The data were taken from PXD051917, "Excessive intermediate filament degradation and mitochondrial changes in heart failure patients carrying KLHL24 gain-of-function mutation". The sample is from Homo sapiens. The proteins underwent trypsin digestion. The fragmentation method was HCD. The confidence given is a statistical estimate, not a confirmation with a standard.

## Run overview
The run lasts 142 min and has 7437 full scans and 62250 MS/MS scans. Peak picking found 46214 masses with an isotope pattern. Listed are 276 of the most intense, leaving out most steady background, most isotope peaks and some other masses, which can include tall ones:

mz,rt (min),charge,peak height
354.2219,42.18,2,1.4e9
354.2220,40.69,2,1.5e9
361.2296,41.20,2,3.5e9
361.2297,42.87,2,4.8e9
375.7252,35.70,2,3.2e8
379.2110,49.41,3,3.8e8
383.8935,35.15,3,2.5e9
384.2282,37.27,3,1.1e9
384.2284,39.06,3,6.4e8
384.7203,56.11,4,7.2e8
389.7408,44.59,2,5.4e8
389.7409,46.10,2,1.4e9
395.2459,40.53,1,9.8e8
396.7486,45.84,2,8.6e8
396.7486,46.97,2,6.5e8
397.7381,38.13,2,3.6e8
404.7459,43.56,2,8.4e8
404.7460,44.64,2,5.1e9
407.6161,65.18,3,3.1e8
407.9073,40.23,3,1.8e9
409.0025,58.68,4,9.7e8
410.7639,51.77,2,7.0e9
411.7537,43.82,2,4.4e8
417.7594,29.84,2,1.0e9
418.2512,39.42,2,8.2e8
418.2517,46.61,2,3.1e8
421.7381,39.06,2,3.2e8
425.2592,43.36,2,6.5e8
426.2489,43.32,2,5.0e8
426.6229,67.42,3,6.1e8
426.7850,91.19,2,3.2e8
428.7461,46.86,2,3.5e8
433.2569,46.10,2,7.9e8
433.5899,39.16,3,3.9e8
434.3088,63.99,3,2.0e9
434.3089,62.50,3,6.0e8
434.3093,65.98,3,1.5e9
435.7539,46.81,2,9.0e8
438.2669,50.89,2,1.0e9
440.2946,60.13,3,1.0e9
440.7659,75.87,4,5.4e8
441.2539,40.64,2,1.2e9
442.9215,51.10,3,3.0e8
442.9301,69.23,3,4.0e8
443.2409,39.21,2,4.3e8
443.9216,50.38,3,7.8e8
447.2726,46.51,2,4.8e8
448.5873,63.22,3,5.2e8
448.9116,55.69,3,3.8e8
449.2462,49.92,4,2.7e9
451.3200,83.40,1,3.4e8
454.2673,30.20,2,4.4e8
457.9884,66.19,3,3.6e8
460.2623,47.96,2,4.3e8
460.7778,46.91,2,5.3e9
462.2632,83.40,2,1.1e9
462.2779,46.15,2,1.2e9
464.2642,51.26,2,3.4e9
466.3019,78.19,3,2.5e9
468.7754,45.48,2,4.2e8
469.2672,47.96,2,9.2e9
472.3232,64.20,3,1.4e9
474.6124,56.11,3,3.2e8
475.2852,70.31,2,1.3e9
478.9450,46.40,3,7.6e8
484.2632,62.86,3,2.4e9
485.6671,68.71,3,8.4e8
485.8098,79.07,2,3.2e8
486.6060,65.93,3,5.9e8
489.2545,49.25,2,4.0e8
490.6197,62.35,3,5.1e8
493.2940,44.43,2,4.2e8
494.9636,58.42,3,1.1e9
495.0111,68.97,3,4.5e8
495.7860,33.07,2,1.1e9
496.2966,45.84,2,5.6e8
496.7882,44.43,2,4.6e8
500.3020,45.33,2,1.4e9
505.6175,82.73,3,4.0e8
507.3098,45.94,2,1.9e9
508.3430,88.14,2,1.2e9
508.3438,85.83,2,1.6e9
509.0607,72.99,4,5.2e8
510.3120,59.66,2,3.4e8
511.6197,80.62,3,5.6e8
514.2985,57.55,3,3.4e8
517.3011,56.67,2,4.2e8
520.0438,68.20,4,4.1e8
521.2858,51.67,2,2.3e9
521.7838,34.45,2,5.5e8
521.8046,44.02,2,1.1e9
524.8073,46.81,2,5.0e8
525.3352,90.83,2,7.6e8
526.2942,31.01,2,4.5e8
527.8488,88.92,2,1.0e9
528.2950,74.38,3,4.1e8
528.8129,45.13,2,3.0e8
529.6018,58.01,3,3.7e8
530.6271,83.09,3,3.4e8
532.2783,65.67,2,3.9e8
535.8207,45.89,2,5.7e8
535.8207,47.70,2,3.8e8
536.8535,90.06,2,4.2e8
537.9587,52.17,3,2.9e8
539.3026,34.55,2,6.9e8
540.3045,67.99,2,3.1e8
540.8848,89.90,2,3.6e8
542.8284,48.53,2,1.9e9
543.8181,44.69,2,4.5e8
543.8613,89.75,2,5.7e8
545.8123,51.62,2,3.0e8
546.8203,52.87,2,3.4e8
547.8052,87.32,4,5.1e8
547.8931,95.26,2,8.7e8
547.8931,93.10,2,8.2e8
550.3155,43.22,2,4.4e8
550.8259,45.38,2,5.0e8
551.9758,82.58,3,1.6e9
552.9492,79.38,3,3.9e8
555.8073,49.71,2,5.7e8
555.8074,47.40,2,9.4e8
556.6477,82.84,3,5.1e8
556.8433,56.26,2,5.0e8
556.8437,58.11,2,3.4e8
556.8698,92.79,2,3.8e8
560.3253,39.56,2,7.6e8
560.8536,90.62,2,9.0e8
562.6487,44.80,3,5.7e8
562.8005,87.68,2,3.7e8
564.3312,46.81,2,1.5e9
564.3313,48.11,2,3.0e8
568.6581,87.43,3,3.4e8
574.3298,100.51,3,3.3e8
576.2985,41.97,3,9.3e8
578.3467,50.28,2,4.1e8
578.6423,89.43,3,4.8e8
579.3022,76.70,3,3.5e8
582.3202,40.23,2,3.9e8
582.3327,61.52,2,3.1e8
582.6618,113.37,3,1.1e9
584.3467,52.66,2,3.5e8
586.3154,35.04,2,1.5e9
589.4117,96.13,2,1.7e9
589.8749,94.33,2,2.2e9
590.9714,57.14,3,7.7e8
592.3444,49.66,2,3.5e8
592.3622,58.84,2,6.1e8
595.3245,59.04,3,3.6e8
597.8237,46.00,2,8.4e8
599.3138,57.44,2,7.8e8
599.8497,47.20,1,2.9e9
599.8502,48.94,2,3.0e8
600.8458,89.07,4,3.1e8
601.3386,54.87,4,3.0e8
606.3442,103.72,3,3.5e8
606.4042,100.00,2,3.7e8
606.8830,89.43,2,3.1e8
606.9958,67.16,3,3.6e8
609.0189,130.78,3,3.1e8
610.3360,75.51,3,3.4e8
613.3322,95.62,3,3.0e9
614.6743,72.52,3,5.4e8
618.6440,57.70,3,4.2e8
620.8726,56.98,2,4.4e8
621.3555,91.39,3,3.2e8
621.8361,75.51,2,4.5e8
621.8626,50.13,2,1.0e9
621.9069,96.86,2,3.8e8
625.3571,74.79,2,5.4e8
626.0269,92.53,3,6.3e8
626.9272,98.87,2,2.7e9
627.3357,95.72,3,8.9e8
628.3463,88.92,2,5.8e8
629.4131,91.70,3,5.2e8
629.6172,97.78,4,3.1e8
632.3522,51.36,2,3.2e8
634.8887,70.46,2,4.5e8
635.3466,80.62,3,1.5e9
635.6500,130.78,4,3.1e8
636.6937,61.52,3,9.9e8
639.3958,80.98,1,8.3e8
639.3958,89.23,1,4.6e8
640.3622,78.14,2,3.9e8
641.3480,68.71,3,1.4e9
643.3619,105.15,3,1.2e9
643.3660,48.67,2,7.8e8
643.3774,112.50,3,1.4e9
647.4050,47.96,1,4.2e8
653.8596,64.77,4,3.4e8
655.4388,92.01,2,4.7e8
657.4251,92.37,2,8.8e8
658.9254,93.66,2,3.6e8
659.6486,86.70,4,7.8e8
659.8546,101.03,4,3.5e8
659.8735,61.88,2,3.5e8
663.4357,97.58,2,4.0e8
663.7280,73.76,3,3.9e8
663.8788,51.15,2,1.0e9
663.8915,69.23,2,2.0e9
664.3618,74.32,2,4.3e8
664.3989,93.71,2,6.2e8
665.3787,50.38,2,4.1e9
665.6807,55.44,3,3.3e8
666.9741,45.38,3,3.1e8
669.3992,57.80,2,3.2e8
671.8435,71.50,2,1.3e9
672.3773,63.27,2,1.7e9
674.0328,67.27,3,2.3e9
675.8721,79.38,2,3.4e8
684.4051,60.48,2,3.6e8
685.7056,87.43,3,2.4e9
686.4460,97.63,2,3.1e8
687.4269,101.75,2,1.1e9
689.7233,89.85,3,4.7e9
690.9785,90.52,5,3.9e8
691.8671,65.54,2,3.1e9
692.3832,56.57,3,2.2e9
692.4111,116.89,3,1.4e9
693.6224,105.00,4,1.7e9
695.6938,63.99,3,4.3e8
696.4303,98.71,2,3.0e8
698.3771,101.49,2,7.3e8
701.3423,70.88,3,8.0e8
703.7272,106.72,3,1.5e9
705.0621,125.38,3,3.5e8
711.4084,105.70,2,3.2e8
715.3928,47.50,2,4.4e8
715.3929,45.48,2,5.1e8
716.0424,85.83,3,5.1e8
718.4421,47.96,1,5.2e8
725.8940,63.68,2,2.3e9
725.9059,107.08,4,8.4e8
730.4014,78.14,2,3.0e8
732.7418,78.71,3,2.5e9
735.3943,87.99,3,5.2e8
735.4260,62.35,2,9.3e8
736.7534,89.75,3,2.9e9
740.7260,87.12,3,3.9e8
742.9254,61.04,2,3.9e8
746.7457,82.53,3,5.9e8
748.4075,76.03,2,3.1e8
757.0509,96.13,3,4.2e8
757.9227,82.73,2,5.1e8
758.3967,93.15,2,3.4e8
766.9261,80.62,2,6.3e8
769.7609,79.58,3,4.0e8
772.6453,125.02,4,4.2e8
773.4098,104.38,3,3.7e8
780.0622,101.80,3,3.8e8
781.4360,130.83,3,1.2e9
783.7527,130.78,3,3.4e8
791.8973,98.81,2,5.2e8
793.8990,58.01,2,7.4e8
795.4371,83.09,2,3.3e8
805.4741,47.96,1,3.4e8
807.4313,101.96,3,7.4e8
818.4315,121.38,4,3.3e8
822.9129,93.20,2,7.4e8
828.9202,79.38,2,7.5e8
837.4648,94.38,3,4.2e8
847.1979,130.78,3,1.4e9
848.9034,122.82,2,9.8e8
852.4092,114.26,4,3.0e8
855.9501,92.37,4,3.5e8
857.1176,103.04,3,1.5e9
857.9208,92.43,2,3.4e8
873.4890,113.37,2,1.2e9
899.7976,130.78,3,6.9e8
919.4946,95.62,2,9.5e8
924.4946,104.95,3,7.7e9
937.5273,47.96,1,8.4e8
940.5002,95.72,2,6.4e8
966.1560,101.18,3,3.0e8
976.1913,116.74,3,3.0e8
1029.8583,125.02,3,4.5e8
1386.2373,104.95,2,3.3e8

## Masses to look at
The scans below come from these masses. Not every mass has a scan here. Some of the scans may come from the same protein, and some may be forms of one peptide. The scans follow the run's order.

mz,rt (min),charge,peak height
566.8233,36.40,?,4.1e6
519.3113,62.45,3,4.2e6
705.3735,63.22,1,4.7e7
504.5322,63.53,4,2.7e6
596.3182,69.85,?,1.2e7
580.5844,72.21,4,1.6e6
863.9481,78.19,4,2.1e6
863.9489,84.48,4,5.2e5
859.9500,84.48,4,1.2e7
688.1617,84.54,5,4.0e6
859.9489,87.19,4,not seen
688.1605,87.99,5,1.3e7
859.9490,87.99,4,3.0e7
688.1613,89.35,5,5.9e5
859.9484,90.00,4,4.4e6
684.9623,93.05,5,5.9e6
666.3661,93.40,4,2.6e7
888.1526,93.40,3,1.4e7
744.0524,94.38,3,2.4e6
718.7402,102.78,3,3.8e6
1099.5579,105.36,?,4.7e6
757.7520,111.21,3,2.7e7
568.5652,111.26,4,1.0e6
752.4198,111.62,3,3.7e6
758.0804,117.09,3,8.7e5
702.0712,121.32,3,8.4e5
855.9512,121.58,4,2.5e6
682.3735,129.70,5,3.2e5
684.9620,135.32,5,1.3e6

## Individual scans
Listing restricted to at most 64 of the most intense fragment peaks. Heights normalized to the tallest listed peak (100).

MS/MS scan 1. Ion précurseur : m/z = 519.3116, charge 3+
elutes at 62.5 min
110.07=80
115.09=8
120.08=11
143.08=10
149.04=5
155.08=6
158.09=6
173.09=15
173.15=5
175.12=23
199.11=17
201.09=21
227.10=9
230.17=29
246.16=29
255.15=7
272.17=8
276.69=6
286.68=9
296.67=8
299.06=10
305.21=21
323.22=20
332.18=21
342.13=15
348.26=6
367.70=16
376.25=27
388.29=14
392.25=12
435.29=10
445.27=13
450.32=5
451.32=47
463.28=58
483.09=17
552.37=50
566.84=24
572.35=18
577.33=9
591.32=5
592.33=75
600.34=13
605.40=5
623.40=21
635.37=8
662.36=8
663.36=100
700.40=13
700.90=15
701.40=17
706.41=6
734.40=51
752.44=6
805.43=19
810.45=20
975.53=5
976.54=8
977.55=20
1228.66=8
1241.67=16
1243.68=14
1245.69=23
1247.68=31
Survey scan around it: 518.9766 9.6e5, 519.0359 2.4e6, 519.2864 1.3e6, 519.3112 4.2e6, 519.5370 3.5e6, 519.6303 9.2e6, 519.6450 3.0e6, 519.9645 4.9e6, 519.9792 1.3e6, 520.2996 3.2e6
Peak assignments:
120.08 immonium F
158.09 y1-NH3
175.12 y1
255.15 y2-NH3
272.17 y2
305.21 whole tag
392.25 b1
435.29 a2
445.27 b2-H2O
463.28 b2
577.33 b3
Peptide call: [+304.2071]-SANFQK[+304.2071]PR
Probability: 90%
Protein: Myosin-7 (MYH7, P12883)

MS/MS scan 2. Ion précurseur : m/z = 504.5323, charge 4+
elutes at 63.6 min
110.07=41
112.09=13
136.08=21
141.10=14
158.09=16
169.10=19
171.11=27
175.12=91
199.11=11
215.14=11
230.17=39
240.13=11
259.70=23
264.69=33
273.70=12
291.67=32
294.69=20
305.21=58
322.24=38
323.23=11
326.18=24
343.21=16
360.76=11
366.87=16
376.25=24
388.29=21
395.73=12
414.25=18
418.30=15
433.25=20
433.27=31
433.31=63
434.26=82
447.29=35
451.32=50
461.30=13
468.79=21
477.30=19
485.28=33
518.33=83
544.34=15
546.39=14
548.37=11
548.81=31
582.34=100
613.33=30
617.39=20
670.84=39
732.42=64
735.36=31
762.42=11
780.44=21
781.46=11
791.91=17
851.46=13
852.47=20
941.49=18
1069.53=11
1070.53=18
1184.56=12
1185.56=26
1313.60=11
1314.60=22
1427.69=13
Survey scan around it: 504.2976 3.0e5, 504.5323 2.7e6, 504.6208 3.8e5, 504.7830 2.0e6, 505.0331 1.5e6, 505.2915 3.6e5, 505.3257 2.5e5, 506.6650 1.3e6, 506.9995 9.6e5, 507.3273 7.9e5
Peak assignments:
112.09 immonium R-NH3
158.09 y1-NH3
175.12 y1
264.69 b2-H2O++
273.70 b2++
305.21 whole tag
360.76 y3++
395.73 b4++
468.79 y5++
546.39 b2
548.81 y6++
613.33 y7++
670.84 y8++
735.36 y9++
791.91 y10++
Peptide call: K[+304.2071]LEDEC[+57.0215]SELK[+304.2071]R
Probability: 98%
Protein: Myosin-7 (MYH7, P12883)

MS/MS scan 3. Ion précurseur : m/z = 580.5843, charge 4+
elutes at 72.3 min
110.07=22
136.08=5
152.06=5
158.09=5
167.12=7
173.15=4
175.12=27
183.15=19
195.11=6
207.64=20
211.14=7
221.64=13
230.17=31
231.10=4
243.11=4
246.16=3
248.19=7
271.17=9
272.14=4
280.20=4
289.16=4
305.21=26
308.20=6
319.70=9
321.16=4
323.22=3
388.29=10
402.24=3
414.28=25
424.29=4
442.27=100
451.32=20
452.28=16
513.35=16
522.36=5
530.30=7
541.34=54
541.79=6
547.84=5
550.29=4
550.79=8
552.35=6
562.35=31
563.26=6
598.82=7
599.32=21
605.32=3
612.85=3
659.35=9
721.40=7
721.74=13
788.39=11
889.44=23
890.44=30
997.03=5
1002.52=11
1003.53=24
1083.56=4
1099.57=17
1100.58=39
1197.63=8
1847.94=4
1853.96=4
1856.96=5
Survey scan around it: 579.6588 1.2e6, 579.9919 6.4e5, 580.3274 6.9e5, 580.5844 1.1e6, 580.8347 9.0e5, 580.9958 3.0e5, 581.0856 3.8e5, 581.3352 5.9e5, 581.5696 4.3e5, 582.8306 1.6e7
Peak assignments:
158.09 y1-NH3
175.12 y1
305.21 whole tag
547.84 b4++
Peptide call: [+304.2071]-K[+304.2071]LEDEC[+57.0215]SELK[+304.2071]R
Probability: 60%
Runners-up: something unlisted, 40%
Protein: Myosin-7 (MYH7, P12883), if the peptide is right
Likely also present: [+304.2071]-HVPPLTEEQLNR/3 at m/z 579.66, with y2 289.16, y3 402.24, y4 530.30, b2 541.34, y5 659.35, y6 788.39, y7 889.44, y8 1002.52, y9 1099.57

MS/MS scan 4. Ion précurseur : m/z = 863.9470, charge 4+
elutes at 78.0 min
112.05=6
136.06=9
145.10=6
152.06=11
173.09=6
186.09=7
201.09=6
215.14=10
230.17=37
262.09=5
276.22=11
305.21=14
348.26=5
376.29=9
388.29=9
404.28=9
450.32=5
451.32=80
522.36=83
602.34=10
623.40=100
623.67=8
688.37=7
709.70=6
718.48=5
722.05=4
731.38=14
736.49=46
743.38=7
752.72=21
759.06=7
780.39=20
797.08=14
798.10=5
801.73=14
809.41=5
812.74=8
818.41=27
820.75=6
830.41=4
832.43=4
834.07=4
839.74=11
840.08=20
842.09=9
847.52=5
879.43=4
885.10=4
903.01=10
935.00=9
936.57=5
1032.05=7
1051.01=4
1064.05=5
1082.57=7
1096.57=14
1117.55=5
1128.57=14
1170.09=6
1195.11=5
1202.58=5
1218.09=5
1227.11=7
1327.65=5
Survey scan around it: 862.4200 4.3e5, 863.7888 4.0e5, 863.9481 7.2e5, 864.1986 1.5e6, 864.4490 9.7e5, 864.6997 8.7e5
Peak assignments:
145.10 internal TA-CO
173.09 internal TA
186.09 internal NA
201.09 internal AE
215.14 internal LT
262.09 internal M[+15.9949]N
305.21 whole tag
376.29 a1
404.28 b1
451.32 y1
522.36 y2
623.40 y3
623.67 b10+++
709.70 b12+++
718.48 y4-H2O
736.49 y4
752.72 b13+++
801.73 b14+++
839.74 b15+++
840.08 b15+++ isotope
847.52 y5-H2O
935.00 b10++
936.57 y6
1064.05 b12++
1128.57 b13++
Peptide call: [+304.2071]-VK[+304.2071]EM[+15.9949]NERLEDEEEM[+15.9949]NAELTAK[+304.2071]
Probability: 99%
Protein: Myosin-7 (MYH7, P12883) (or a close relative)

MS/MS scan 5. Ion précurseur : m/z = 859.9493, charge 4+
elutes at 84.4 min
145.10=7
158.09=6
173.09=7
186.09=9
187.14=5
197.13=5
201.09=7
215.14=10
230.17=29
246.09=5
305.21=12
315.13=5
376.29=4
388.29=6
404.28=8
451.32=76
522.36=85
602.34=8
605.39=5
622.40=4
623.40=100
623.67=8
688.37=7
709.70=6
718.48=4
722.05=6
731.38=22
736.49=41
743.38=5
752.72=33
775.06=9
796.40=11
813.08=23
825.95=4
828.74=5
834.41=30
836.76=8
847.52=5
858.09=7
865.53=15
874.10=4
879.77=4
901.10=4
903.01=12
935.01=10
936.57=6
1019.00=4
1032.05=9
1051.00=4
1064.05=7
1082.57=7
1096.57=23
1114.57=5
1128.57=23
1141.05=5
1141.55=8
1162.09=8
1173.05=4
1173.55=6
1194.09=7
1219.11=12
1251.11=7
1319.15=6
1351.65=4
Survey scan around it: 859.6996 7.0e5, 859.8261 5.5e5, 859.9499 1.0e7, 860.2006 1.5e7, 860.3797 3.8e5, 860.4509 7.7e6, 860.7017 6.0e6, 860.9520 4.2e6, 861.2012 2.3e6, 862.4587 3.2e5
Against scan 4, the neutral mass is about 15.99 Da lighter. Recurring here: that scan's b12+++, b13++, b13+++, y1, y2, y3, y4 and y6. Shifted by that mass, divided by the ion's charge: scan 4's b14+++ to 796.40, b15+++ to 834.41.
Peak assignments:
145.10 internal TA-CO
158.09 internal NA-CO
173.09 internal TA
186.09 internal NA
187.14 internal LT-CO
197.13 internal LT-H2O
201.09 internal AE
215.14 internal LT
246.09 internal MN
305.21 whole tag
315.13 internal NAE
376.29 a1
404.28 b1
451.32 y1
522.36 y2
605.39 y3-H2O
623.40 y3
623.67 b10+++
709.70 b12+++
718.48 y4-H2O
736.49 y4
752.72 b13+++
796.40 b14+++
834.41 b15+++
847.52 y5-H2O
858.09 b16+++
865.53 y5
901.10 b17+++
935.01 b10++
936.57 y6
1064.05 b12++
1128.57 b13++
1194.09 b14++
1251.11 b15++
Peptide call: [+304.2071]-VK[+304.2071]EM[+15.9949]NERLEDEEEMNAELTAK[+304.2071]
Probability: 99%
Protein: Myosin-7 (MYH7, P12883) (or a close relative)

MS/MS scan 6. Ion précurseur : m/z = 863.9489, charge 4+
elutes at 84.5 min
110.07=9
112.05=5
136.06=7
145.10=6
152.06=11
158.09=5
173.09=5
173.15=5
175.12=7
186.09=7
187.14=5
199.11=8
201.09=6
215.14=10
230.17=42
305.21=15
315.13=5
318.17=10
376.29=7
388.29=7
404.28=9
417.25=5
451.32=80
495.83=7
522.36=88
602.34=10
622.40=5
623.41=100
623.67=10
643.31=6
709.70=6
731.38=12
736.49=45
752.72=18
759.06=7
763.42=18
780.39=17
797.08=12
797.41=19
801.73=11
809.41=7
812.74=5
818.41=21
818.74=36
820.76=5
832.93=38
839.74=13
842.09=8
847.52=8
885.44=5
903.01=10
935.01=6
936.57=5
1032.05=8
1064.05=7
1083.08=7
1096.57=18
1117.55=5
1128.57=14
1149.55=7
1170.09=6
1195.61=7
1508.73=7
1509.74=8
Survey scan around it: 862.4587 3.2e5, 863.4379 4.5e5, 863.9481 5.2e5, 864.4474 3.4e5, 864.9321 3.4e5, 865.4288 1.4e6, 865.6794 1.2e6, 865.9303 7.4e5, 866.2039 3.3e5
The same precursor as scan 4, but 6 min later. The peaks in common include that scan's b13+++, b14+++, b15+++, y1, y2, y3, y4 and y6.
Peak assignments:
145.10 internal TA-CO
158.09 internal NA-CO
173.09 internal TA
186.09 internal NA
187.14 internal LT-CO
201.09 internal AE
215.14 internal LT
305.21 whole tag
315.13 internal NAE
376.29 a1
404.28 b1
451.32 y1
522.36 y2
623.41 y3
623.67 b10+++
709.70 b12+++
736.49 y4
752.72 b13+++
801.73 b14+++
839.74 b15+++
847.52 y5-H2O
935.01 b10++
936.57 y6
1064.05 b12++
1128.57 b13++
Peptide call: [+304.2071]-VK[+304.2071]EM[+15.9949]NERLEDEEEM[+15.9949]NAELTAK[+304.2071]
Probability: 99%
Protein: Myosin-7 (MYH7, P12883) (or a close relative)

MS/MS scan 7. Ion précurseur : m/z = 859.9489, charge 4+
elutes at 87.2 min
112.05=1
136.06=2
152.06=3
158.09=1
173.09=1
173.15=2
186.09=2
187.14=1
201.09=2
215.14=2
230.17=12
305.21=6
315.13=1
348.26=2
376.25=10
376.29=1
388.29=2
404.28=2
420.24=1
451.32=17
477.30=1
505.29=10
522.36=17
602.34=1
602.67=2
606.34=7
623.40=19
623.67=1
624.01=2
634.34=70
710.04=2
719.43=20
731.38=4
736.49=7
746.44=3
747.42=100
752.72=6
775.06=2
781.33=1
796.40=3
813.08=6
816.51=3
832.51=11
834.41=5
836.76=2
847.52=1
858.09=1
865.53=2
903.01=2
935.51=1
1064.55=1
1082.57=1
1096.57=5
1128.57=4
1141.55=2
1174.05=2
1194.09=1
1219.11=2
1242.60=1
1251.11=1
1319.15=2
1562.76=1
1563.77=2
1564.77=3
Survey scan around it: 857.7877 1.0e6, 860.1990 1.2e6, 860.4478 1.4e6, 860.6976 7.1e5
The same precursor as scan 5, but 3 min later. Shared peaks include that scan's b15++, b15+++, b16+++, y1, y2, y3, y4 and y5.
Peak assignments:
158.09 internal NA-CO
173.09 internal TA
186.09 internal NA
187.14 internal LT-CO
201.09 internal AE
215.14 internal LT
305.21 whole tag
315.13 internal NAE
376.29 a1
404.28 b1
451.32 y1
522.36 y2
623.40 y3
623.67 b10+++
624.01 b10+++ isotope
736.49 y4
747.42 b7-H2O++
752.72 b13+++
796.40 b14+++
834.41 b15+++
847.52 y5-H2O
858.09 b16+++
865.53 y5
1128.57 b13++
1194.09 b14++
1242.60 b15-NH3++
1251.11 b15++
Peptide call: [+304.2071]-VK[+304.2071]EM[+15.9949]NERLEDEEEMNAELTAK[+304.2071]
Probability: 90%
Runners-up: [+304.2071]-VK[+304.2071]EMNERLEDEEEM[+15.9949]NAELTAK[+304.2071], 5%
The peaks do not settle the modification site.
Protein: Myosin-7 (MYH7, P12883) (or a close relative)

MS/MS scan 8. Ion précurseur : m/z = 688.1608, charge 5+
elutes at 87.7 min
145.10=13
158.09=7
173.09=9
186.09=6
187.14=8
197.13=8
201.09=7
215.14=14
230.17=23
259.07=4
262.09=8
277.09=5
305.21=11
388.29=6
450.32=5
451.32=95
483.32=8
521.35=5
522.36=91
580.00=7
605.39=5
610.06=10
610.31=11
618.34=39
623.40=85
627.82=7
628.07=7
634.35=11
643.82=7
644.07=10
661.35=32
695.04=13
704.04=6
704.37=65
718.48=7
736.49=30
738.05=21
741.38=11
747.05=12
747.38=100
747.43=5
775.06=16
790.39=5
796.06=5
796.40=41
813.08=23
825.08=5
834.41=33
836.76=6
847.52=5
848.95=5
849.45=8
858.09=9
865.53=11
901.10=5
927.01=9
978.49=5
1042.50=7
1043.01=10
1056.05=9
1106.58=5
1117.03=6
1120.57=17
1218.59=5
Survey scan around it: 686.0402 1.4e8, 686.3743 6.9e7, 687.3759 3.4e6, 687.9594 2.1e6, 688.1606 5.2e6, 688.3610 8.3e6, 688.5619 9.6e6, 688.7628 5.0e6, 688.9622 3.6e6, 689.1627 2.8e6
The same neutral mass as scan 5, in a different charge state, but 3 min later. A modification may sit on another residue here, which would move the fragments between the two sites. Recurring here: that scan's b15+++, b16+++, b17+++, y1, y2, y3, y4 and y5.
Peak assignments:
145.10 internal TA-CO
158.09 internal NA-CO
173.09 internal TA
186.09 internal NA
187.14 internal LT-CO
197.13 internal LT-H2O
201.09 internal AE
215.14 internal LT
259.07 internal EM[+15.9949]-H2O
262.09 internal M[+15.9949]N
277.09 internal EM[+15.9949]
305.21 whole tag
451.32 y1
483.32 b3++
522.36 y2
580.00 b9+++
605.39 y3-H2O
618.34 b10+++
623.40 y3
661.35 b11+++
704.37 b12+++
718.48 y4-H2O
736.49 y4
747.38 b13+++
796.40 b14+++
834.41 b15+++
847.52 y5-H2O
858.09 b16+++
865.53 y5
901.10 b17+++
927.01 b10++
1056.05 b12++
1120.57 b13++
Peptide call: [+304.2071]-VK[+304.2071]EMNERLEDEEEM[+15.9949]NAELTAK[+304.2071]
Probability: 99%
Protein: Myosin-7 (MYH7, P12883) (or a close relative)

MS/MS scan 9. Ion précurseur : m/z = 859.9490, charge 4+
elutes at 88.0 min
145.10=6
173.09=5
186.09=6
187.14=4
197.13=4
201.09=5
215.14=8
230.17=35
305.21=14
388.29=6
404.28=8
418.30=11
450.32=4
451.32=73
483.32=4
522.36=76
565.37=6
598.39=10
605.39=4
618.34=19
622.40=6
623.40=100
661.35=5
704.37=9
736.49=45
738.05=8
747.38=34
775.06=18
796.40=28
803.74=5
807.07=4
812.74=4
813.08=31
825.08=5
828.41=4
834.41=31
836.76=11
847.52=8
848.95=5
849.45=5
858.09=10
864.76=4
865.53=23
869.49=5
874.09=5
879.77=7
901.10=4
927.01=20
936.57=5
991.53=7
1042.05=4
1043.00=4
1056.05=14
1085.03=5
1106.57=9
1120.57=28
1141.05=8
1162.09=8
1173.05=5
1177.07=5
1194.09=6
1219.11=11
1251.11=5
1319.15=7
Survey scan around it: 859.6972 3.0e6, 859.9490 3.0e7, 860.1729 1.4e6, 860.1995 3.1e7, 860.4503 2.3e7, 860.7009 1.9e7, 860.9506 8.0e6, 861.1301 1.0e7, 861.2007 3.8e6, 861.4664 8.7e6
Same precursor as scan 7. A modification may sit on another residue here, which would move the fragments between the two sites. The peaks in common include scan 7's b15++, b15+++, b16+++, y1, y2, y3, y4 and y5.
Peak assignments:
145.10 internal TA-CO
173.09 internal TA
186.09 internal NA
187.14 internal LT-CO
197.13 internal LT-H2O
201.09 internal AE
215.14 internal LT
305.21 whole tag
404.28 b1
451.32 y1
483.32 b3++
522.36 y2
605.39 y3-H2O
618.34 b10+++
623.40 y3
661.35 b11+++
704.37 b12+++
736.49 y4
747.38 b13+++
796.40 b14+++
834.41 b15+++
847.52 y5-H2O
858.09 b16+++
865.53 y5
869.49 b9++
901.10 b17+++
927.01 b10++
936.57 y6
991.53 b11++
1056.05 b12++
1120.57 b13++
1194.09 b14++
1251.11 b15++
Peptide call: [+304.2071]-VK[+304.2071]EMNERLEDEEEM[+15.9949]NAELTAK[+304.2071]
Probability: 99%
Protein: Myosin-7 (MYH7, P12883) (or a close relative)

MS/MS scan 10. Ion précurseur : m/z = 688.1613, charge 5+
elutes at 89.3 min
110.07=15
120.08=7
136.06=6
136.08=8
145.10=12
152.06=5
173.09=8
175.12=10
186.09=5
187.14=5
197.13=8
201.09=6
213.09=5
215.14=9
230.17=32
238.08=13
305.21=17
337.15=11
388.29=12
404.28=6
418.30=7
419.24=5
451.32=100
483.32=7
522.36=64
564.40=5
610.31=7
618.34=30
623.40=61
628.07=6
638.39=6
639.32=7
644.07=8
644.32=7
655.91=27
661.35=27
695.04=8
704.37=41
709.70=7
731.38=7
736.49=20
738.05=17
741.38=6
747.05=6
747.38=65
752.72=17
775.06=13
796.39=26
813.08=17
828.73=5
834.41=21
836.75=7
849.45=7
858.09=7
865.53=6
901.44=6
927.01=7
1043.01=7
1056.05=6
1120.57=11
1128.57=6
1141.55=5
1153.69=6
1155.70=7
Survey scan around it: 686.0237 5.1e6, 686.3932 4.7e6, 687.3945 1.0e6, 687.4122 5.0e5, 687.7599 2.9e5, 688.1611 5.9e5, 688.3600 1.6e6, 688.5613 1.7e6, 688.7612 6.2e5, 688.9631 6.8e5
Same neutral mass as scan 5, at another charge, but 5 min later. A modification may sit on another residue here, which would move the fragments between the two sites. The peaks in common include that scan's b14+++, b15+++, b16+++, y1, y2, y3, y4 and y5.
Peak assignments:
145.10 internal TA-CO
173.09 internal TA
186.09 internal NA
187.14 internal LT-CO
197.13 internal LT-H2O
201.09 internal AE
215.14 internal LT
305.21 whole tag
404.28 b1
451.32 y1
483.32 b3++
522.36 y2
618.34 b10+++
623.40 y3
661.35 b11+++
704.37 b12+++
736.49 y4
747.38 b13+++
796.39 b14+++
834.41 b15+++
858.09 b16+++
865.53 y5
927.01 b10++
1056.05 b12++
1120.57 b13++
Peptide call: [+304.2071]-VK[+304.2071]EMNERLEDEEEM[+15.9949]NAELTAK[+304.2071]
Probability: 98%
Protein: Myosin-7 (MYH7, P12883) (or a close relative)

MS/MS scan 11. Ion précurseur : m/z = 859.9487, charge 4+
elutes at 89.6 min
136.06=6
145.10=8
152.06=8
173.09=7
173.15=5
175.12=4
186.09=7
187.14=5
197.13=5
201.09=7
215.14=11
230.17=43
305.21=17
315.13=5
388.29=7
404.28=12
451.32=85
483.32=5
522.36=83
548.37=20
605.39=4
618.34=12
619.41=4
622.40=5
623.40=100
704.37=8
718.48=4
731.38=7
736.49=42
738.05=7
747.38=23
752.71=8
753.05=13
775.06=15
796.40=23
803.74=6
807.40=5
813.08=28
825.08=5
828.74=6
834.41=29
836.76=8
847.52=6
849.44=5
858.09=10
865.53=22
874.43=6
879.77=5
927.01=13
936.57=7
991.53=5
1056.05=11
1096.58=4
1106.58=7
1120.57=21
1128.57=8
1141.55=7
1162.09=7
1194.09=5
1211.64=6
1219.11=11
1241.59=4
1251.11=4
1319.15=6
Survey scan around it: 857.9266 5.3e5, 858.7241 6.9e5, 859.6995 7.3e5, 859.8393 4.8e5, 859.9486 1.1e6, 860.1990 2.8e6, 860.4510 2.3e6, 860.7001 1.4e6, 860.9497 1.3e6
Same precursor as scan 7, but 2 min later. A modification may sit on another residue here, which would move the fragments between the two sites. Shared peaks include scan 7's b15++, b15+++, b16+++, y1, y2, y3, y4 and y5.
Peak assignments:
145.10 internal TA-CO
173.09 internal TA
186.09 internal NA
187.14 internal LT-CO
197.13 internal LT-H2O
201.09 internal AE
215.14 internal LT
305.21 whole tag
315.13 internal NAE
404.28 b1
451.32 y1
483.32 b3++
522.36 y2
605.39 y3-H2O
618.34 b10+++
623.40 y3
704.37 b12+++
718.48 y4-H2O
736.49 y4
747.38 b13+++
796.40 b14+++
834.41 b15+++
847.52 y5-H2O
858.09 b16+++
865.53 y5
927.01 b10++
936.57 y6
991.53 b11++
1056.05 b12++
1120.57 b13++
1194.09 b14++
1251.11 b15++
Peptide call: [+304.2071]-VK[+304.2071]EMNERLEDEEEM[+15.9949]NAELTAK[+304.2071]
Probability: 99%
Protein: Myosin-7 (MYH7, P12883) (or a close relative)

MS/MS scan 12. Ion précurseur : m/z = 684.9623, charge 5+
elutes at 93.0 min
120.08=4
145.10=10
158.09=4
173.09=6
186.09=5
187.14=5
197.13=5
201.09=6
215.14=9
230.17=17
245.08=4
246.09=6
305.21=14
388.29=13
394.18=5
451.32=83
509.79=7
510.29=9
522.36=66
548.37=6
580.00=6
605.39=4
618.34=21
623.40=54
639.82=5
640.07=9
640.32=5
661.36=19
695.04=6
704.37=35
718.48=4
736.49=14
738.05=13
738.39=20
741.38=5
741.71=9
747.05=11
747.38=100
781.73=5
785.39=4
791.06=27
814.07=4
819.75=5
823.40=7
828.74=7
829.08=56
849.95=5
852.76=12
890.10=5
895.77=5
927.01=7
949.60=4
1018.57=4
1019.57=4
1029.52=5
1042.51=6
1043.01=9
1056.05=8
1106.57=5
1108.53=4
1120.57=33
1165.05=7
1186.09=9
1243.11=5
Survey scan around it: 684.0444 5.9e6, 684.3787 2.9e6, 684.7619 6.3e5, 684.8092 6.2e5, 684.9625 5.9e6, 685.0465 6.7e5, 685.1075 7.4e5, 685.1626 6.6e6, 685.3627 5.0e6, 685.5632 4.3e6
Against scan 11, this peptide measures about 15.99 Da lighter. The peaks in common include that scan's b12++, b12+++, b13++, b13+++, y1, y2, y3 and y4. Moved by the same mass, divided by the ion's charge: that scan's b14++ to 1186.09, b14+++ to 791.06, b15++ to 1243.11, b15+++ to 829.08, b16+++ to 852.76.
Peak assignments:
145.10 internal TA-CO
158.09 internal NA-CO
173.09 internal TA
186.09 internal NA
187.14 internal LT-CO
197.13 internal LT-H2O
201.09 internal AE
215.14 internal LT
245.08 internal ED
246.09 internal MN
305.21 whole tag
451.32 y1
522.36 y2
580.00 b9+++
605.39 y3-H2O
618.34 b10+++
623.40 y3
661.36 b11+++
704.37 b12+++
718.48 y4-H2O
736.49 y4
747.38 b13+++
791.06 b14+++
829.08 b15+++
852.76 b16+++
895.77 b17+++
927.01 b10++
1056.05 b12++
1120.57 b13++
1186.09 b14++
1243.11 b15++
Peptide call: [+304.2071]-VK[+304.2071]EMNERLEDEEEMNAELTAK[+304.2071]
Probability: 99%
Protein: Myosin-7 (MYH7, P12883) (or a close relative)

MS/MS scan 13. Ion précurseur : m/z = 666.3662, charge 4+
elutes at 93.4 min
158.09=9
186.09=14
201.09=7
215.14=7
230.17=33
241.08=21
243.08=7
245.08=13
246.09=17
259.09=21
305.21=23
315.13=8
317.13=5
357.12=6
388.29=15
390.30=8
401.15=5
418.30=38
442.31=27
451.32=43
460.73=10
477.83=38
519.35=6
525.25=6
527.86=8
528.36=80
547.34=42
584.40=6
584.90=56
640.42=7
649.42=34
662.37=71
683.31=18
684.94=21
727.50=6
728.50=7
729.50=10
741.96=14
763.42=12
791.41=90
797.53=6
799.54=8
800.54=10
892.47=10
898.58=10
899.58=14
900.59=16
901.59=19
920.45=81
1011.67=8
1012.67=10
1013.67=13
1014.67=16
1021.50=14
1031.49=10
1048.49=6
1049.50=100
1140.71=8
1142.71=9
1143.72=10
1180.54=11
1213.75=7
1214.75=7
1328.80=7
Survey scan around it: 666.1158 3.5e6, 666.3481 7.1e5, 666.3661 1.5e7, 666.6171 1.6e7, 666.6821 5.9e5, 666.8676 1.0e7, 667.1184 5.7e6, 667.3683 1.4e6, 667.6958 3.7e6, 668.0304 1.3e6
Peak assignments:
158.09 internal NA-CO
186.09 internal NA
201.09 internal AE
215.14 internal LT
241.08 internal EE-H2O
245.08 internal ED
246.09 internal MN
259.09 internal EE
305.21 whole tag
315.13 internal NAE
317.13 internal MNA
390.30 a1
418.30 b1
442.31 y2++
451.32 y1
477.83 y3++
519.35 a2
528.36 y4++
547.34 b2
584.90 y5++
640.42 y6-H2O++
649.42 y6++
662.37 b3
684.94 y7++
741.96 y8++
763.42 a4
791.41 b4
920.45 b5
1021.50 a6
1031.49 b6-H2O
1049.50 b6
1180.54 b7
Peptide call: [+304.2071]-LEDEEEMNAELTAK[+304.2071]K[+304.2071]
Probability: 99%
Protein: Myosin-7 (MYH7, P12883) (or a close relative)

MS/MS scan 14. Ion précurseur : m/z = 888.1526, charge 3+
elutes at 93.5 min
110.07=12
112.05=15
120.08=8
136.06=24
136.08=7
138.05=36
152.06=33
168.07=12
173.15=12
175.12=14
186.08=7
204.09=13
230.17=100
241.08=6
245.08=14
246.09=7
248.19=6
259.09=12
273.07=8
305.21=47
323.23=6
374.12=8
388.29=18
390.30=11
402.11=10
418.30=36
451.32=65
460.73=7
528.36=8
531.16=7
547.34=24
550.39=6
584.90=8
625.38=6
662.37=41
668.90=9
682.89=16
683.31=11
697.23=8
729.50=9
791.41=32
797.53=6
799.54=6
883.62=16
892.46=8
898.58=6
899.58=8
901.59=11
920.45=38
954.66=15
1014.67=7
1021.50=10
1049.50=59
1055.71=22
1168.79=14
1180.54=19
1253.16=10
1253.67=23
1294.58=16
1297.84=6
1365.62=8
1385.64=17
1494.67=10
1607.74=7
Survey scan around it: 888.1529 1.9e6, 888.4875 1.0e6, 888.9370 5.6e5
Same neutral mass as scan 13, in a different charge state and at about the same time. Shared peaks include scan 13's b3, b4, b5, b6, b7, y1, y4++ and y5++.
Peak assignments:
241.08 internal EE-H2O
245.08 internal ED
246.09 internal MN
259.09 internal EE
305.21 whole tag
374.12 internal EDE
390.30 a1
418.30 b1
451.32 y1
528.36 y4++
547.34 b2
584.90 y5++
662.37 b3
791.41 b4
883.62 y2
892.46 a5
920.45 b5
954.66 y3
1021.50 a6
1049.50 b6
1055.71 y4
1168.79 y5
1180.54 b7
1294.58 b8
1297.84 y6
1365.62 b9
1494.67 b10
1607.74 b11
Peptide call: [+304.2071]-LEDEEEMNAELTAK[+304.2071]K[+304.2071]
Probability: 99%
Protein: Myosin-7 (MYH7, P12883) (or a close relative)

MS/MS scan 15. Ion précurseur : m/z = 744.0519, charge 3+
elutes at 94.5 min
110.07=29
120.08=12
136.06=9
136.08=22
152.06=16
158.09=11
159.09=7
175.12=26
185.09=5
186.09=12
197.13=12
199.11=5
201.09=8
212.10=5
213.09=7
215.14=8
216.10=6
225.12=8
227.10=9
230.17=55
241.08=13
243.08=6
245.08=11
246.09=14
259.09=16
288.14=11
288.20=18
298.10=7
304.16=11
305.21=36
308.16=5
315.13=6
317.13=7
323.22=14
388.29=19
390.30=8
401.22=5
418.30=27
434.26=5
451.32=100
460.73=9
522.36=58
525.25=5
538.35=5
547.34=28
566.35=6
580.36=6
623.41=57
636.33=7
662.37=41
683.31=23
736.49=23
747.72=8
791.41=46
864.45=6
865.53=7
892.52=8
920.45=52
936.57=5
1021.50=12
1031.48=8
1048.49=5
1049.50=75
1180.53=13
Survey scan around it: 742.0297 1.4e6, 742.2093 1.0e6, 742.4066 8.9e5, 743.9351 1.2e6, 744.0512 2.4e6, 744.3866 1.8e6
Relative to scan 13, the neutral mass is about 432.30 Da lighter. Shared peaks include scan 13's b1, b2, b3, b4, b5, b6, b7 and y1.
Peak assignments:
158.09 internal NA-CO
186.09 internal NA
197.13 internal LT-H2O
201.09 internal AE
215.14 internal LT
241.08 internal EE-H2O
245.08 internal ED
246.09 internal MN
259.09 internal EE
305.21 whole tag
315.13 internal NAE
317.13 internal MNA
390.30 a1
418.30 b1
451.32 y1
522.36 y2
547.34 b2
623.41 y3
662.37 b3
736.49 y4
791.41 b4
865.53 y5
920.45 b5
936.57 y6
1021.50 a6
1031.48 b6-H2O
1049.50 b6
1180.53 b7
Peptide call: [+304.2071]-LEDEEEMNAELTAK[+304.2071]
Probability: 99%
Protein: Myosin-7 (MYH7, P12883) (or a close relative)

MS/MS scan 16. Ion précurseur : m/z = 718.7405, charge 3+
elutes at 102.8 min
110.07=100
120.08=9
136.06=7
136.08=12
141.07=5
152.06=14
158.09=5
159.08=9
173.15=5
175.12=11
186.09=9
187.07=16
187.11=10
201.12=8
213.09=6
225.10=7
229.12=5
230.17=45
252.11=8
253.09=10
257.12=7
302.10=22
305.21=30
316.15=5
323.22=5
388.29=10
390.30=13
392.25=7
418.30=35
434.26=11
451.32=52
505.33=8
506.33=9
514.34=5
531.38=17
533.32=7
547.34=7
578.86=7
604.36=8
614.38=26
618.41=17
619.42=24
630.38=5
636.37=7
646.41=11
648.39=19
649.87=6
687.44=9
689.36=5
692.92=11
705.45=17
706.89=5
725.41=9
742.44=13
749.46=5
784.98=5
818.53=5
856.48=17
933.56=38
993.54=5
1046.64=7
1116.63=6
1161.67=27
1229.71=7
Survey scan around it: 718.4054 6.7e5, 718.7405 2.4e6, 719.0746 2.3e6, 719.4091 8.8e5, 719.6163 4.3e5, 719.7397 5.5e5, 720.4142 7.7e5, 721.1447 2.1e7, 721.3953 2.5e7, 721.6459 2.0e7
Peak assignments:
110.07 immonium H
136.08 immonium Y
201.12 internal LS
225.10 internal DH-CO
229.12 internal LD
252.11 internal HN
253.09 internal DH
305.21 whole tag
316.15 internal SLD
390.30 a1
418.30 b1
451.32 y1
531.38 b2
614.38 y2
618.41 b3
649.87 b9++
687.44 b4-H2O
705.45 b4
706.89 b10++
725.41 y3-NH3
742.44 y3
818.53 b5
856.48 y4
933.56 b6
993.54 y5
1046.64 b7
1161.67 b8
Peptide call: [+304.2071]-LLSSLDIDHNQYK[+304.2071]
Probability: 99%
Protein: Myosin-7 (MYH7, P12883) (or a close relative)

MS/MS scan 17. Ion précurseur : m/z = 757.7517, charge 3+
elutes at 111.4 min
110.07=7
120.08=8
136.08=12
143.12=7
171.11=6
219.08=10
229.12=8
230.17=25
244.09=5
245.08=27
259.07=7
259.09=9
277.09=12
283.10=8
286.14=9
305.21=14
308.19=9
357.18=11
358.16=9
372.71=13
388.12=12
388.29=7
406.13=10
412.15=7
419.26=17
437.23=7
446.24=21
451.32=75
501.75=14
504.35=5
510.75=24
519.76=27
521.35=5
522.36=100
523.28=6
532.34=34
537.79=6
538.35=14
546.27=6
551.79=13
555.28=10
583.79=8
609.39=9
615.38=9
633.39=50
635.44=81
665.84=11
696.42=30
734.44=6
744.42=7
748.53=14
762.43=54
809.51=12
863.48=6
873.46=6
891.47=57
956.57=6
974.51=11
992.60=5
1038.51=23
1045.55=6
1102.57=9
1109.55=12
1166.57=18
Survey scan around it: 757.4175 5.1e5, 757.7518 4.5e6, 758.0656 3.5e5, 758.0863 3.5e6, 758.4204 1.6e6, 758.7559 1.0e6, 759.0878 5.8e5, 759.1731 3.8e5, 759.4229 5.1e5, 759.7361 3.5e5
Peak assignments:
143.12 internal GL-CO
171.11 internal GL
219.08 internal M[+15.9949]A
229.12 internal LD
245.08 internal DE
259.07 internal EM[+15.9949]-H2O
259.09 internal EE
277.09 internal EM[+15.9949]
286.14 internal GLD
305.21 whole tag
357.18 internal AGLD
358.16 internal LDE
388.12 internal EEM[+15.9949]-H2O
406.13 internal EEM[+15.9949]
419.26 b1
451.32 y1
504.35 a2
522.36 y2
532.34 b2
615.38 b3-H2O
633.39 b3
635.44 y3
734.44 a4
744.42 b4-H2O
748.53 y4
762.43 b4
863.48 a5
873.46 b5-H2O
891.47 b5
974.51 b6-CH4SO
992.60 y6
1038.51 b6
1045.55 b7-CH4SO
1102.57 b8-CH4SO
1109.55 b7
1166.57 b8
Peptide call: [+304.2071]-NLTEEM[+15.9949]AGLDEIIAK[+304.2071]
Probability: 99%
Protein: Myosin-7 (MYH7, P12883) (or a close relative)

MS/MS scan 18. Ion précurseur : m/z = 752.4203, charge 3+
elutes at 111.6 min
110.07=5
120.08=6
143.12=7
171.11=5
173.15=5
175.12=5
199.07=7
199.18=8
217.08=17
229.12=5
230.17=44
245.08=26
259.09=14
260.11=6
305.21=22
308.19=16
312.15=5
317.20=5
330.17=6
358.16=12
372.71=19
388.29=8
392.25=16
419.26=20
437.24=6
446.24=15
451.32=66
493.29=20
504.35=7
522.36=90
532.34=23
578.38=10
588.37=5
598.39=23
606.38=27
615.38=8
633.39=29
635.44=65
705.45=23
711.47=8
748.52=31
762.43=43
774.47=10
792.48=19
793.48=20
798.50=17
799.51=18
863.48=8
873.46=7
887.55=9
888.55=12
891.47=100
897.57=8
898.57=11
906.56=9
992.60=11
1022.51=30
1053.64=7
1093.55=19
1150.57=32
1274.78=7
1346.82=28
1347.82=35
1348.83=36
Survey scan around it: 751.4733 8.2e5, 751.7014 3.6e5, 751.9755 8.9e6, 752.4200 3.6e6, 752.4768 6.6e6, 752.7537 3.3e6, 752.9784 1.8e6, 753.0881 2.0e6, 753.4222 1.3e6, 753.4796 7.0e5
Relative to scan 17, this peptide measures about 15.99 Da lighter. Recurring here: that scan's b3, b4, b5, y1, y2, y3, y4 and y6. Shifted by that mass: that scan's b6 to 1022.51, b7 to 1093.55, b8 to 1150.57.
Peak assignments:
143.12 internal GL-CO
171.11 internal GL
217.08 internal DE-CO
229.12 internal LD
245.08 internal DE
259.09 internal EE
260.11 internal MAG
305.21 whole tag
358.16 internal LDE
419.26 b1
451.32 y1
504.35 a2
522.36 y2
532.34 b2
615.38 b3-H2O
633.39 b3
635.44 y3
748.52 y4
762.43 b4
863.48 a5
873.46 b5-H2O
891.47 b5
992.60 y6
1022.51 b6
1093.55 b7
1150.57 b8
Peptide call: [+304.2071]-NLTEEMAGLDEIIAK[+304.2071]
Probability: 99%
Protein: Myosin-7 (MYH7, P12883) (or a close relative)
Likely also present: [+304.2071]-STIVSIFK[+304.2071]/2 at m/z 751.98, with b2 493.29, y2 598.39, b3 606.38, b4 705.45, y3 711.47, b5 792.48, y4 798.50, y5 897.57

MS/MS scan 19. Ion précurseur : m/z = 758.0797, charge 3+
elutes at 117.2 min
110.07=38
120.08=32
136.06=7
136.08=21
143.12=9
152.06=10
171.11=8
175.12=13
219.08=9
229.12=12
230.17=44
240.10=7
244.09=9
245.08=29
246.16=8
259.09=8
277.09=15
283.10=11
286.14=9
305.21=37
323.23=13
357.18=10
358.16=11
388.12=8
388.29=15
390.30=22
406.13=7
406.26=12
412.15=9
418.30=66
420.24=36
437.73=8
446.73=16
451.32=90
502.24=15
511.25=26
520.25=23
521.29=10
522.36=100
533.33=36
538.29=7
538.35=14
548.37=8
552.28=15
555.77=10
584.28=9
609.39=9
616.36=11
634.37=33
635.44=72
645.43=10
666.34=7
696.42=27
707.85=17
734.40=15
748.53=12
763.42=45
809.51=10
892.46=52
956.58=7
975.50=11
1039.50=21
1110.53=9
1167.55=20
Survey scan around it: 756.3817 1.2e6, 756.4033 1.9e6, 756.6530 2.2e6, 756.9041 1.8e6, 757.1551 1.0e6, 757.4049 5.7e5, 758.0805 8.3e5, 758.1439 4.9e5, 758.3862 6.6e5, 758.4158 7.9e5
Against scan 17, the neutral mass is about 0.98 Da heavier. Shared peaks include that scan's y1, y2, y3 and y4. Shifted by that mass: that scan's b1 to 420.24, b2 to 533.33, b3 to 634.37, b4 to 763.42, b5 to 892.46.
Peak assignments:
143.12 internal GL-CO
171.11 internal GL
219.08 internal M[+15.9949]A
229.12 internal LD
245.08 internal DE
259.09 internal EE
277.09 internal EM[+15.9949]
286.14 internal GLD
305.21 whole tag
357.18 internal AGLD
358.16 internal LDE
388.12 internal EEM[+15.9949]-H2O
406.13 internal EEM[+15.9949]
420.24 b1
451.32 y1
522.36 y2
533.33 b2
616.36 b3-H2O
634.37 b3
635.44 y3
748.53 y4
763.42 b4
892.46 b5
975.50 b6-CH4SO
1039.50 b6
1110.53 b7
1167.55 b8
Peptide call: [+304.2071]-N[+0.9840]LTEEM[+15.9949]AGLDEIIAK[+304.2071]
Probability: 99%
Protein: Myosin-7 (MYH7, P12883) (or a close relative)

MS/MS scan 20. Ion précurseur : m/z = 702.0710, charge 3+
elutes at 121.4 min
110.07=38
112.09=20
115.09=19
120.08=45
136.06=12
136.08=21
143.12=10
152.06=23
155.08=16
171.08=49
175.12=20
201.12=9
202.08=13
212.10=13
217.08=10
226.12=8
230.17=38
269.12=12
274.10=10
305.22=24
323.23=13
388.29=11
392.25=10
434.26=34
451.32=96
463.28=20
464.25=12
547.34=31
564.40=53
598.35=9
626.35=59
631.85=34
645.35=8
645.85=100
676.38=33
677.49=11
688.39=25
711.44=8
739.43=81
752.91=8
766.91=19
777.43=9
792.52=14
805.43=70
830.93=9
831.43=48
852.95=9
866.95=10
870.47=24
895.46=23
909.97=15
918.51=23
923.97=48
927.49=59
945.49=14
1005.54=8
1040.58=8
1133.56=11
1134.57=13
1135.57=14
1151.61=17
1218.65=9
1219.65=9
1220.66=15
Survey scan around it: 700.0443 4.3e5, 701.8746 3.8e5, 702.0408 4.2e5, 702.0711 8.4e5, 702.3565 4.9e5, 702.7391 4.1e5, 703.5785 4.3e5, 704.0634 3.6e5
Peak assignments:
136.08 immonium Y
274.10 internal SAD
305.22 whole tag
392.25 b1
451.32 y1
463.28 b2
564.40 y2
598.35 a3
626.35 b3
677.49 y3
711.44 a4
739.43 b4
792.52 y4
870.47 b5
927.49 b6
1040.58 b7
Peptide call: [+304.2071]-SAYLMGLNSADLLK[+304.2071]
Probability: 99%
Protein: Myosin-7 (MYH7, P12883) (or a close relative)

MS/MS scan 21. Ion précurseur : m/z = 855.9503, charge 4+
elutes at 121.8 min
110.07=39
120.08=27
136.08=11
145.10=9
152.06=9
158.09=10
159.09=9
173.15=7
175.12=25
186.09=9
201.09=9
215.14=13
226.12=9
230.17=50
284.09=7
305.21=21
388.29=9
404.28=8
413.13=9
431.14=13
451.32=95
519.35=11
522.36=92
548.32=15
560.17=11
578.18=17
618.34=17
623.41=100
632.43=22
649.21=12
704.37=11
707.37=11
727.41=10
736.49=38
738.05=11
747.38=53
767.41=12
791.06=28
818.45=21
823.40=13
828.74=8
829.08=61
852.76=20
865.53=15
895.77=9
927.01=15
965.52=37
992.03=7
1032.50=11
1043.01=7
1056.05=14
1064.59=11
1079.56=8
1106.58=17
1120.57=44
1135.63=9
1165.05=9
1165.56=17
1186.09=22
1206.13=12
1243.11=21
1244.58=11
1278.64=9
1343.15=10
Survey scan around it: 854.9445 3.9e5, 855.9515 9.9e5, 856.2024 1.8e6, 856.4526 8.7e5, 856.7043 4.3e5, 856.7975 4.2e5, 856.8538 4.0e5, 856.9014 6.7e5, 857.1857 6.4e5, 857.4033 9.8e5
Same neutral mass as scan 12, in a different charge state, but 29 min later. Recurring here: that scan's b15++, b15+++, b16+++, b17+++, y1, y2, y3 and y4.
Peak assignments:
158.09 internal NA-CO
186.09 internal NA
201.09 internal AE
215.14 internal LT
305.21 whole tag
404.28 b1
451.32 y1
522.36 y2
618.34 b10+++
623.41 y3
704.37 b12+++
736.49 y4
747.38 b13+++
791.06 b14+++
829.08 b15+++
852.76 b16+++
865.53 y5
895.77 b17+++
927.01 b10++
1056.05 b12++
1120.57 b13++
1186.09 b14++
1243.11 b15++
1278.64 b16++
1343.15 b17++
Peptide call: [+304.2071]-VK[+304.2071]EMNERLEDEEEMNAELTAK[+304.2071]
Probability: 99%
Protein: Myosin-7 (MYH7, P12883) (or a close relative)

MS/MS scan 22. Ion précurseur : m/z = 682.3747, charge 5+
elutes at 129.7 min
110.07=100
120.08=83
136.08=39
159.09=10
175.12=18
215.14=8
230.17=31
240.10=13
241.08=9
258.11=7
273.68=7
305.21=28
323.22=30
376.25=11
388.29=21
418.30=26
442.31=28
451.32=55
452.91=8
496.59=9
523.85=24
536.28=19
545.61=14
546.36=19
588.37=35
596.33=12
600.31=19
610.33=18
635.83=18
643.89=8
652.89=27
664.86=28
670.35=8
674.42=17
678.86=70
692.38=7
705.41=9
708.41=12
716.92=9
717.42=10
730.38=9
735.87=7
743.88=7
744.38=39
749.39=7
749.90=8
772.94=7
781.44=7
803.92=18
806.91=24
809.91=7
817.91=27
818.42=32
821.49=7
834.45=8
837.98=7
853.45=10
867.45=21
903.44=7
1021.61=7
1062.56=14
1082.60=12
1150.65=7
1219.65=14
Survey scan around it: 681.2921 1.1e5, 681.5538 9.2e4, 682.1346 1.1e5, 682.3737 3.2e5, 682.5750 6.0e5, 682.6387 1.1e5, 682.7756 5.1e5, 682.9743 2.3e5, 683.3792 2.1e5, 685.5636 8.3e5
Peak assignments:
110.07 immonium H
120.08 immonium F
136.08 immonium Y
240.10 internal EQ-H2O
258.11 internal EQ
305.21 whole tag
418.30 b1
442.31 y2++
451.32 y1
452.91 b8+++
496.59 b9+++
523.85 y3++
545.61 b10+++
546.36 b2
588.37 y4++
610.33 b7++
643.89 y5-H2O++
652.89 y5++
670.35 b8-NH3++
674.42 b3
678.86 b8++
708.41 y6-NH3++
716.92 y6++
717.42 y6++ isotope
735.87 b9-NH3++
744.38 b9++
781.44 y7++
817.91 b10++
818.42 b10++ isotope
821.49 b4
837.98 y8++
867.45 b11++
1082.60 b6
1219.65 b7
Peptide call: [+304.2071]-LQQFFNHHMFVLEQEEYK[+304.2071]K[+304.2071]
Probability: 99%
Protein: Myosin-7 (MYH7, P12883) (or a close relative)

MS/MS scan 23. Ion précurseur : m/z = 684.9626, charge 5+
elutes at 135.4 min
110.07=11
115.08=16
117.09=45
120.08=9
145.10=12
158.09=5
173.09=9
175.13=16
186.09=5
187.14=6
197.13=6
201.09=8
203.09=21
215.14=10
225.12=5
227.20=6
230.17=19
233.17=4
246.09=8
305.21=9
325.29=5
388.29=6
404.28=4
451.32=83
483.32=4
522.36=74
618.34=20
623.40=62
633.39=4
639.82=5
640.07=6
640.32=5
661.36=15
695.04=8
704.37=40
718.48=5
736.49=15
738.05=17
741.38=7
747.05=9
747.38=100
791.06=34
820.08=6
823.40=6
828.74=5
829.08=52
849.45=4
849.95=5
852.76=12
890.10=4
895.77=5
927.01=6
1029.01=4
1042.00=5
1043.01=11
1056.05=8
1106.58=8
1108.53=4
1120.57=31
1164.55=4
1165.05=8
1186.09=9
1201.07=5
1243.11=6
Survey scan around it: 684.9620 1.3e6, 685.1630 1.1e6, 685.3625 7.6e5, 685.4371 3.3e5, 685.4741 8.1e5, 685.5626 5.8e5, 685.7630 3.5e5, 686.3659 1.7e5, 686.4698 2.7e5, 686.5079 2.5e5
Same precursor as scan 12, but 42 min later. The peaks in common include that scan's b15++, b15+++, b16+++, b17+++, y1, y2, y3 and y4.
Peak assignments:
145.10 internal TA-CO
158.09 internal NA-CO
173.09 internal TA
186.09 internal NA
187.14 internal LT-CO
197.13 internal LT-H2O
201.09 internal AE
215.14 internal LT
246.09 internal MN
305.21 whole tag
404.28 b1
451.32 y1
483.32 b3++
522.36 y2
618.34 b10+++
623.40 y3
661.36 b11+++
704.37 b12+++
718.48 y4-H2O
736.49 y4
747.38 b13+++
791.06 b14+++
829.08 b15+++
852.76 b16+++
895.77 b17+++
927.01 b10++
1056.05 b12++
1120.57 b13++
1186.09 b14++
1243.11 b15++
Peptide call: [+304.2071]-VK[+304.2071]EMNERLEDEEEMNAELTAK[+304.2071]
Probability: 99%
Protein: Myosin-7 (MYH7, P12883) (or a close relative)

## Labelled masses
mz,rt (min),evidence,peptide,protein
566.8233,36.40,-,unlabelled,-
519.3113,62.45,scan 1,[+304.2071]-SANFQK[+304.2071]PR,MYH7
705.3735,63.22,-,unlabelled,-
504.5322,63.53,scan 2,K[+304.2071]LEDEC[+57.0215]SELK[+304.2071]R,MYH7
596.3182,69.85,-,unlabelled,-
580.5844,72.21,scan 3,[+304.2071]-K[+304.2071]LEDEC[+57.0215]SELK[+304.2071]R (uncertain),"MYH7, if the peptide is right"
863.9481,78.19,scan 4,[+304.2071]-VK[+304.2071]EM[+15.9949]NERLEDEEEM[+15.9949]NAELTAK[+304.2071],MYH7 (or a close relative)
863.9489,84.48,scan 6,[+304.2071]-VK[+304.2071]EM[+15.9949]NERLEDEEEM[+15.9949]NAELTAK[+304.2071],MYH7 (or a close relative)
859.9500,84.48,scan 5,[+304.2071]-VK[+304.2071]EM[+15.9949]NERLEDEEEMNAELTAK[+304.2071],MYH7 (or a close relative)
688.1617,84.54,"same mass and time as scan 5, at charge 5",[+304.2071]-VK[+304.2071]EM[+15.9949]NERLEDEEEMNAELTAK[+304.2071],MYH7 (or a close relative)
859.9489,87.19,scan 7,[+304.2071]-VK[+304.2071]EM[+15.9949]NERLEDEEEMNAELTAK[+304.2071] (site uncertain),MYH7 (or a close relative)
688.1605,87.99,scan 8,[+304.2071]-VK[+304.2071]EMNERLEDEEEM[+15.9949]NAELTAK[+304.2071],MYH7 (or a close relative)
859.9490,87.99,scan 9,[+304.2071]-VK[+304.2071]EMNERLEDEEEM[+15.9949]NAELTAK[+304.2071],MYH7 (or a close relative)
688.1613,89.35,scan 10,[+304.2071]-VK[+304.2071]EMNERLEDEEEM[+15.9949]NAELTAK[+304.2071],MYH7 (or a close relative)
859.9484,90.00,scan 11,[+304.2071]-VK[+304.2071]EMNERLEDEEEM[+15.9949]NAELTAK[+304.2071],MYH7 (or a close relative)
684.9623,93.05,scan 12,[+304.2071]-VK[+304.2071]EMNERLEDEEEMNAELTAK[+304.2071],MYH7 (or a close relative)
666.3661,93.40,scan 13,[+304.2071]-LEDEEEMNAELTAK[+304.2071]K[+304.2071],MYH7 (or a close relative)
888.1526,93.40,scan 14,[+304.2071]-LEDEEEMNAELTAK[+304.2071]K[+304.2071],MYH7 (or a close relative)
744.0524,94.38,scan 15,[+304.2071]-LEDEEEMNAELTAK[+304.2071],MYH7 (or a close relative)
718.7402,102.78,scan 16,[+304.2071]-LLSSLDIDHNQYK[+304.2071],MYH7 (or a close relative)
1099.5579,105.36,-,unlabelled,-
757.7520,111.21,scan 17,[+304.2071]-NLTEEM[+15.9949]AGLDEIIAK[+304.2071],MYH7 (or a close relative)
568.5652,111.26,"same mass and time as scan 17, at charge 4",[+304.2071]-NLTEEM[+15.9949]AGLDEIIAK[+304.2071],MYH7 (or a close relative)
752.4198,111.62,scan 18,[+304.2071]-NLTEEMAGLDEIIAK[+304.2071],MYH7 (or a close relative)
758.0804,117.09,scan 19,[+304.2071]-N[+0.9840]LTEEM[+15.9949]AGLDEIIAK[+304.2071],MYH7 (or a close relative)
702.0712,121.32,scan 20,[+304.2071]-SAYLMGLNSADLLK[+304.2071],MYH7 (or a close relative)
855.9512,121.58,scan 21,[+304.2071]-VK[+304.2071]EMNERLEDEEEMNAELTAK[+304.2071],MYH7 (or a close relative)
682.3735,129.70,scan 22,[+304.2071]-LQQFFNHHMFVLEQEEYK[+304.2071]K[+304.2071],MYH7 (or a close relative)
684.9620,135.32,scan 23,[+304.2071]-VK[+304.2071]EMNERLEDEEEMNAELTAK[+304.2071],MYH7 (or a close relative)

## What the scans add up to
- Scans 1, 2, 4, 5, 6, 7, 8, 9, 10, 11, 12, 13, 14, 15, 16, 17, 18, 19, 20, 21, 22 and 23: 9 peptides of Myosin-7 (MYH7, P12883). These scans cover residues 384-397, 485-503, 560-567, 745-757, 919-940, 942-952 and 977-991 of its 1935 residues. 7 of the peptides could also come from a close relative. Scan 3 may belong here too.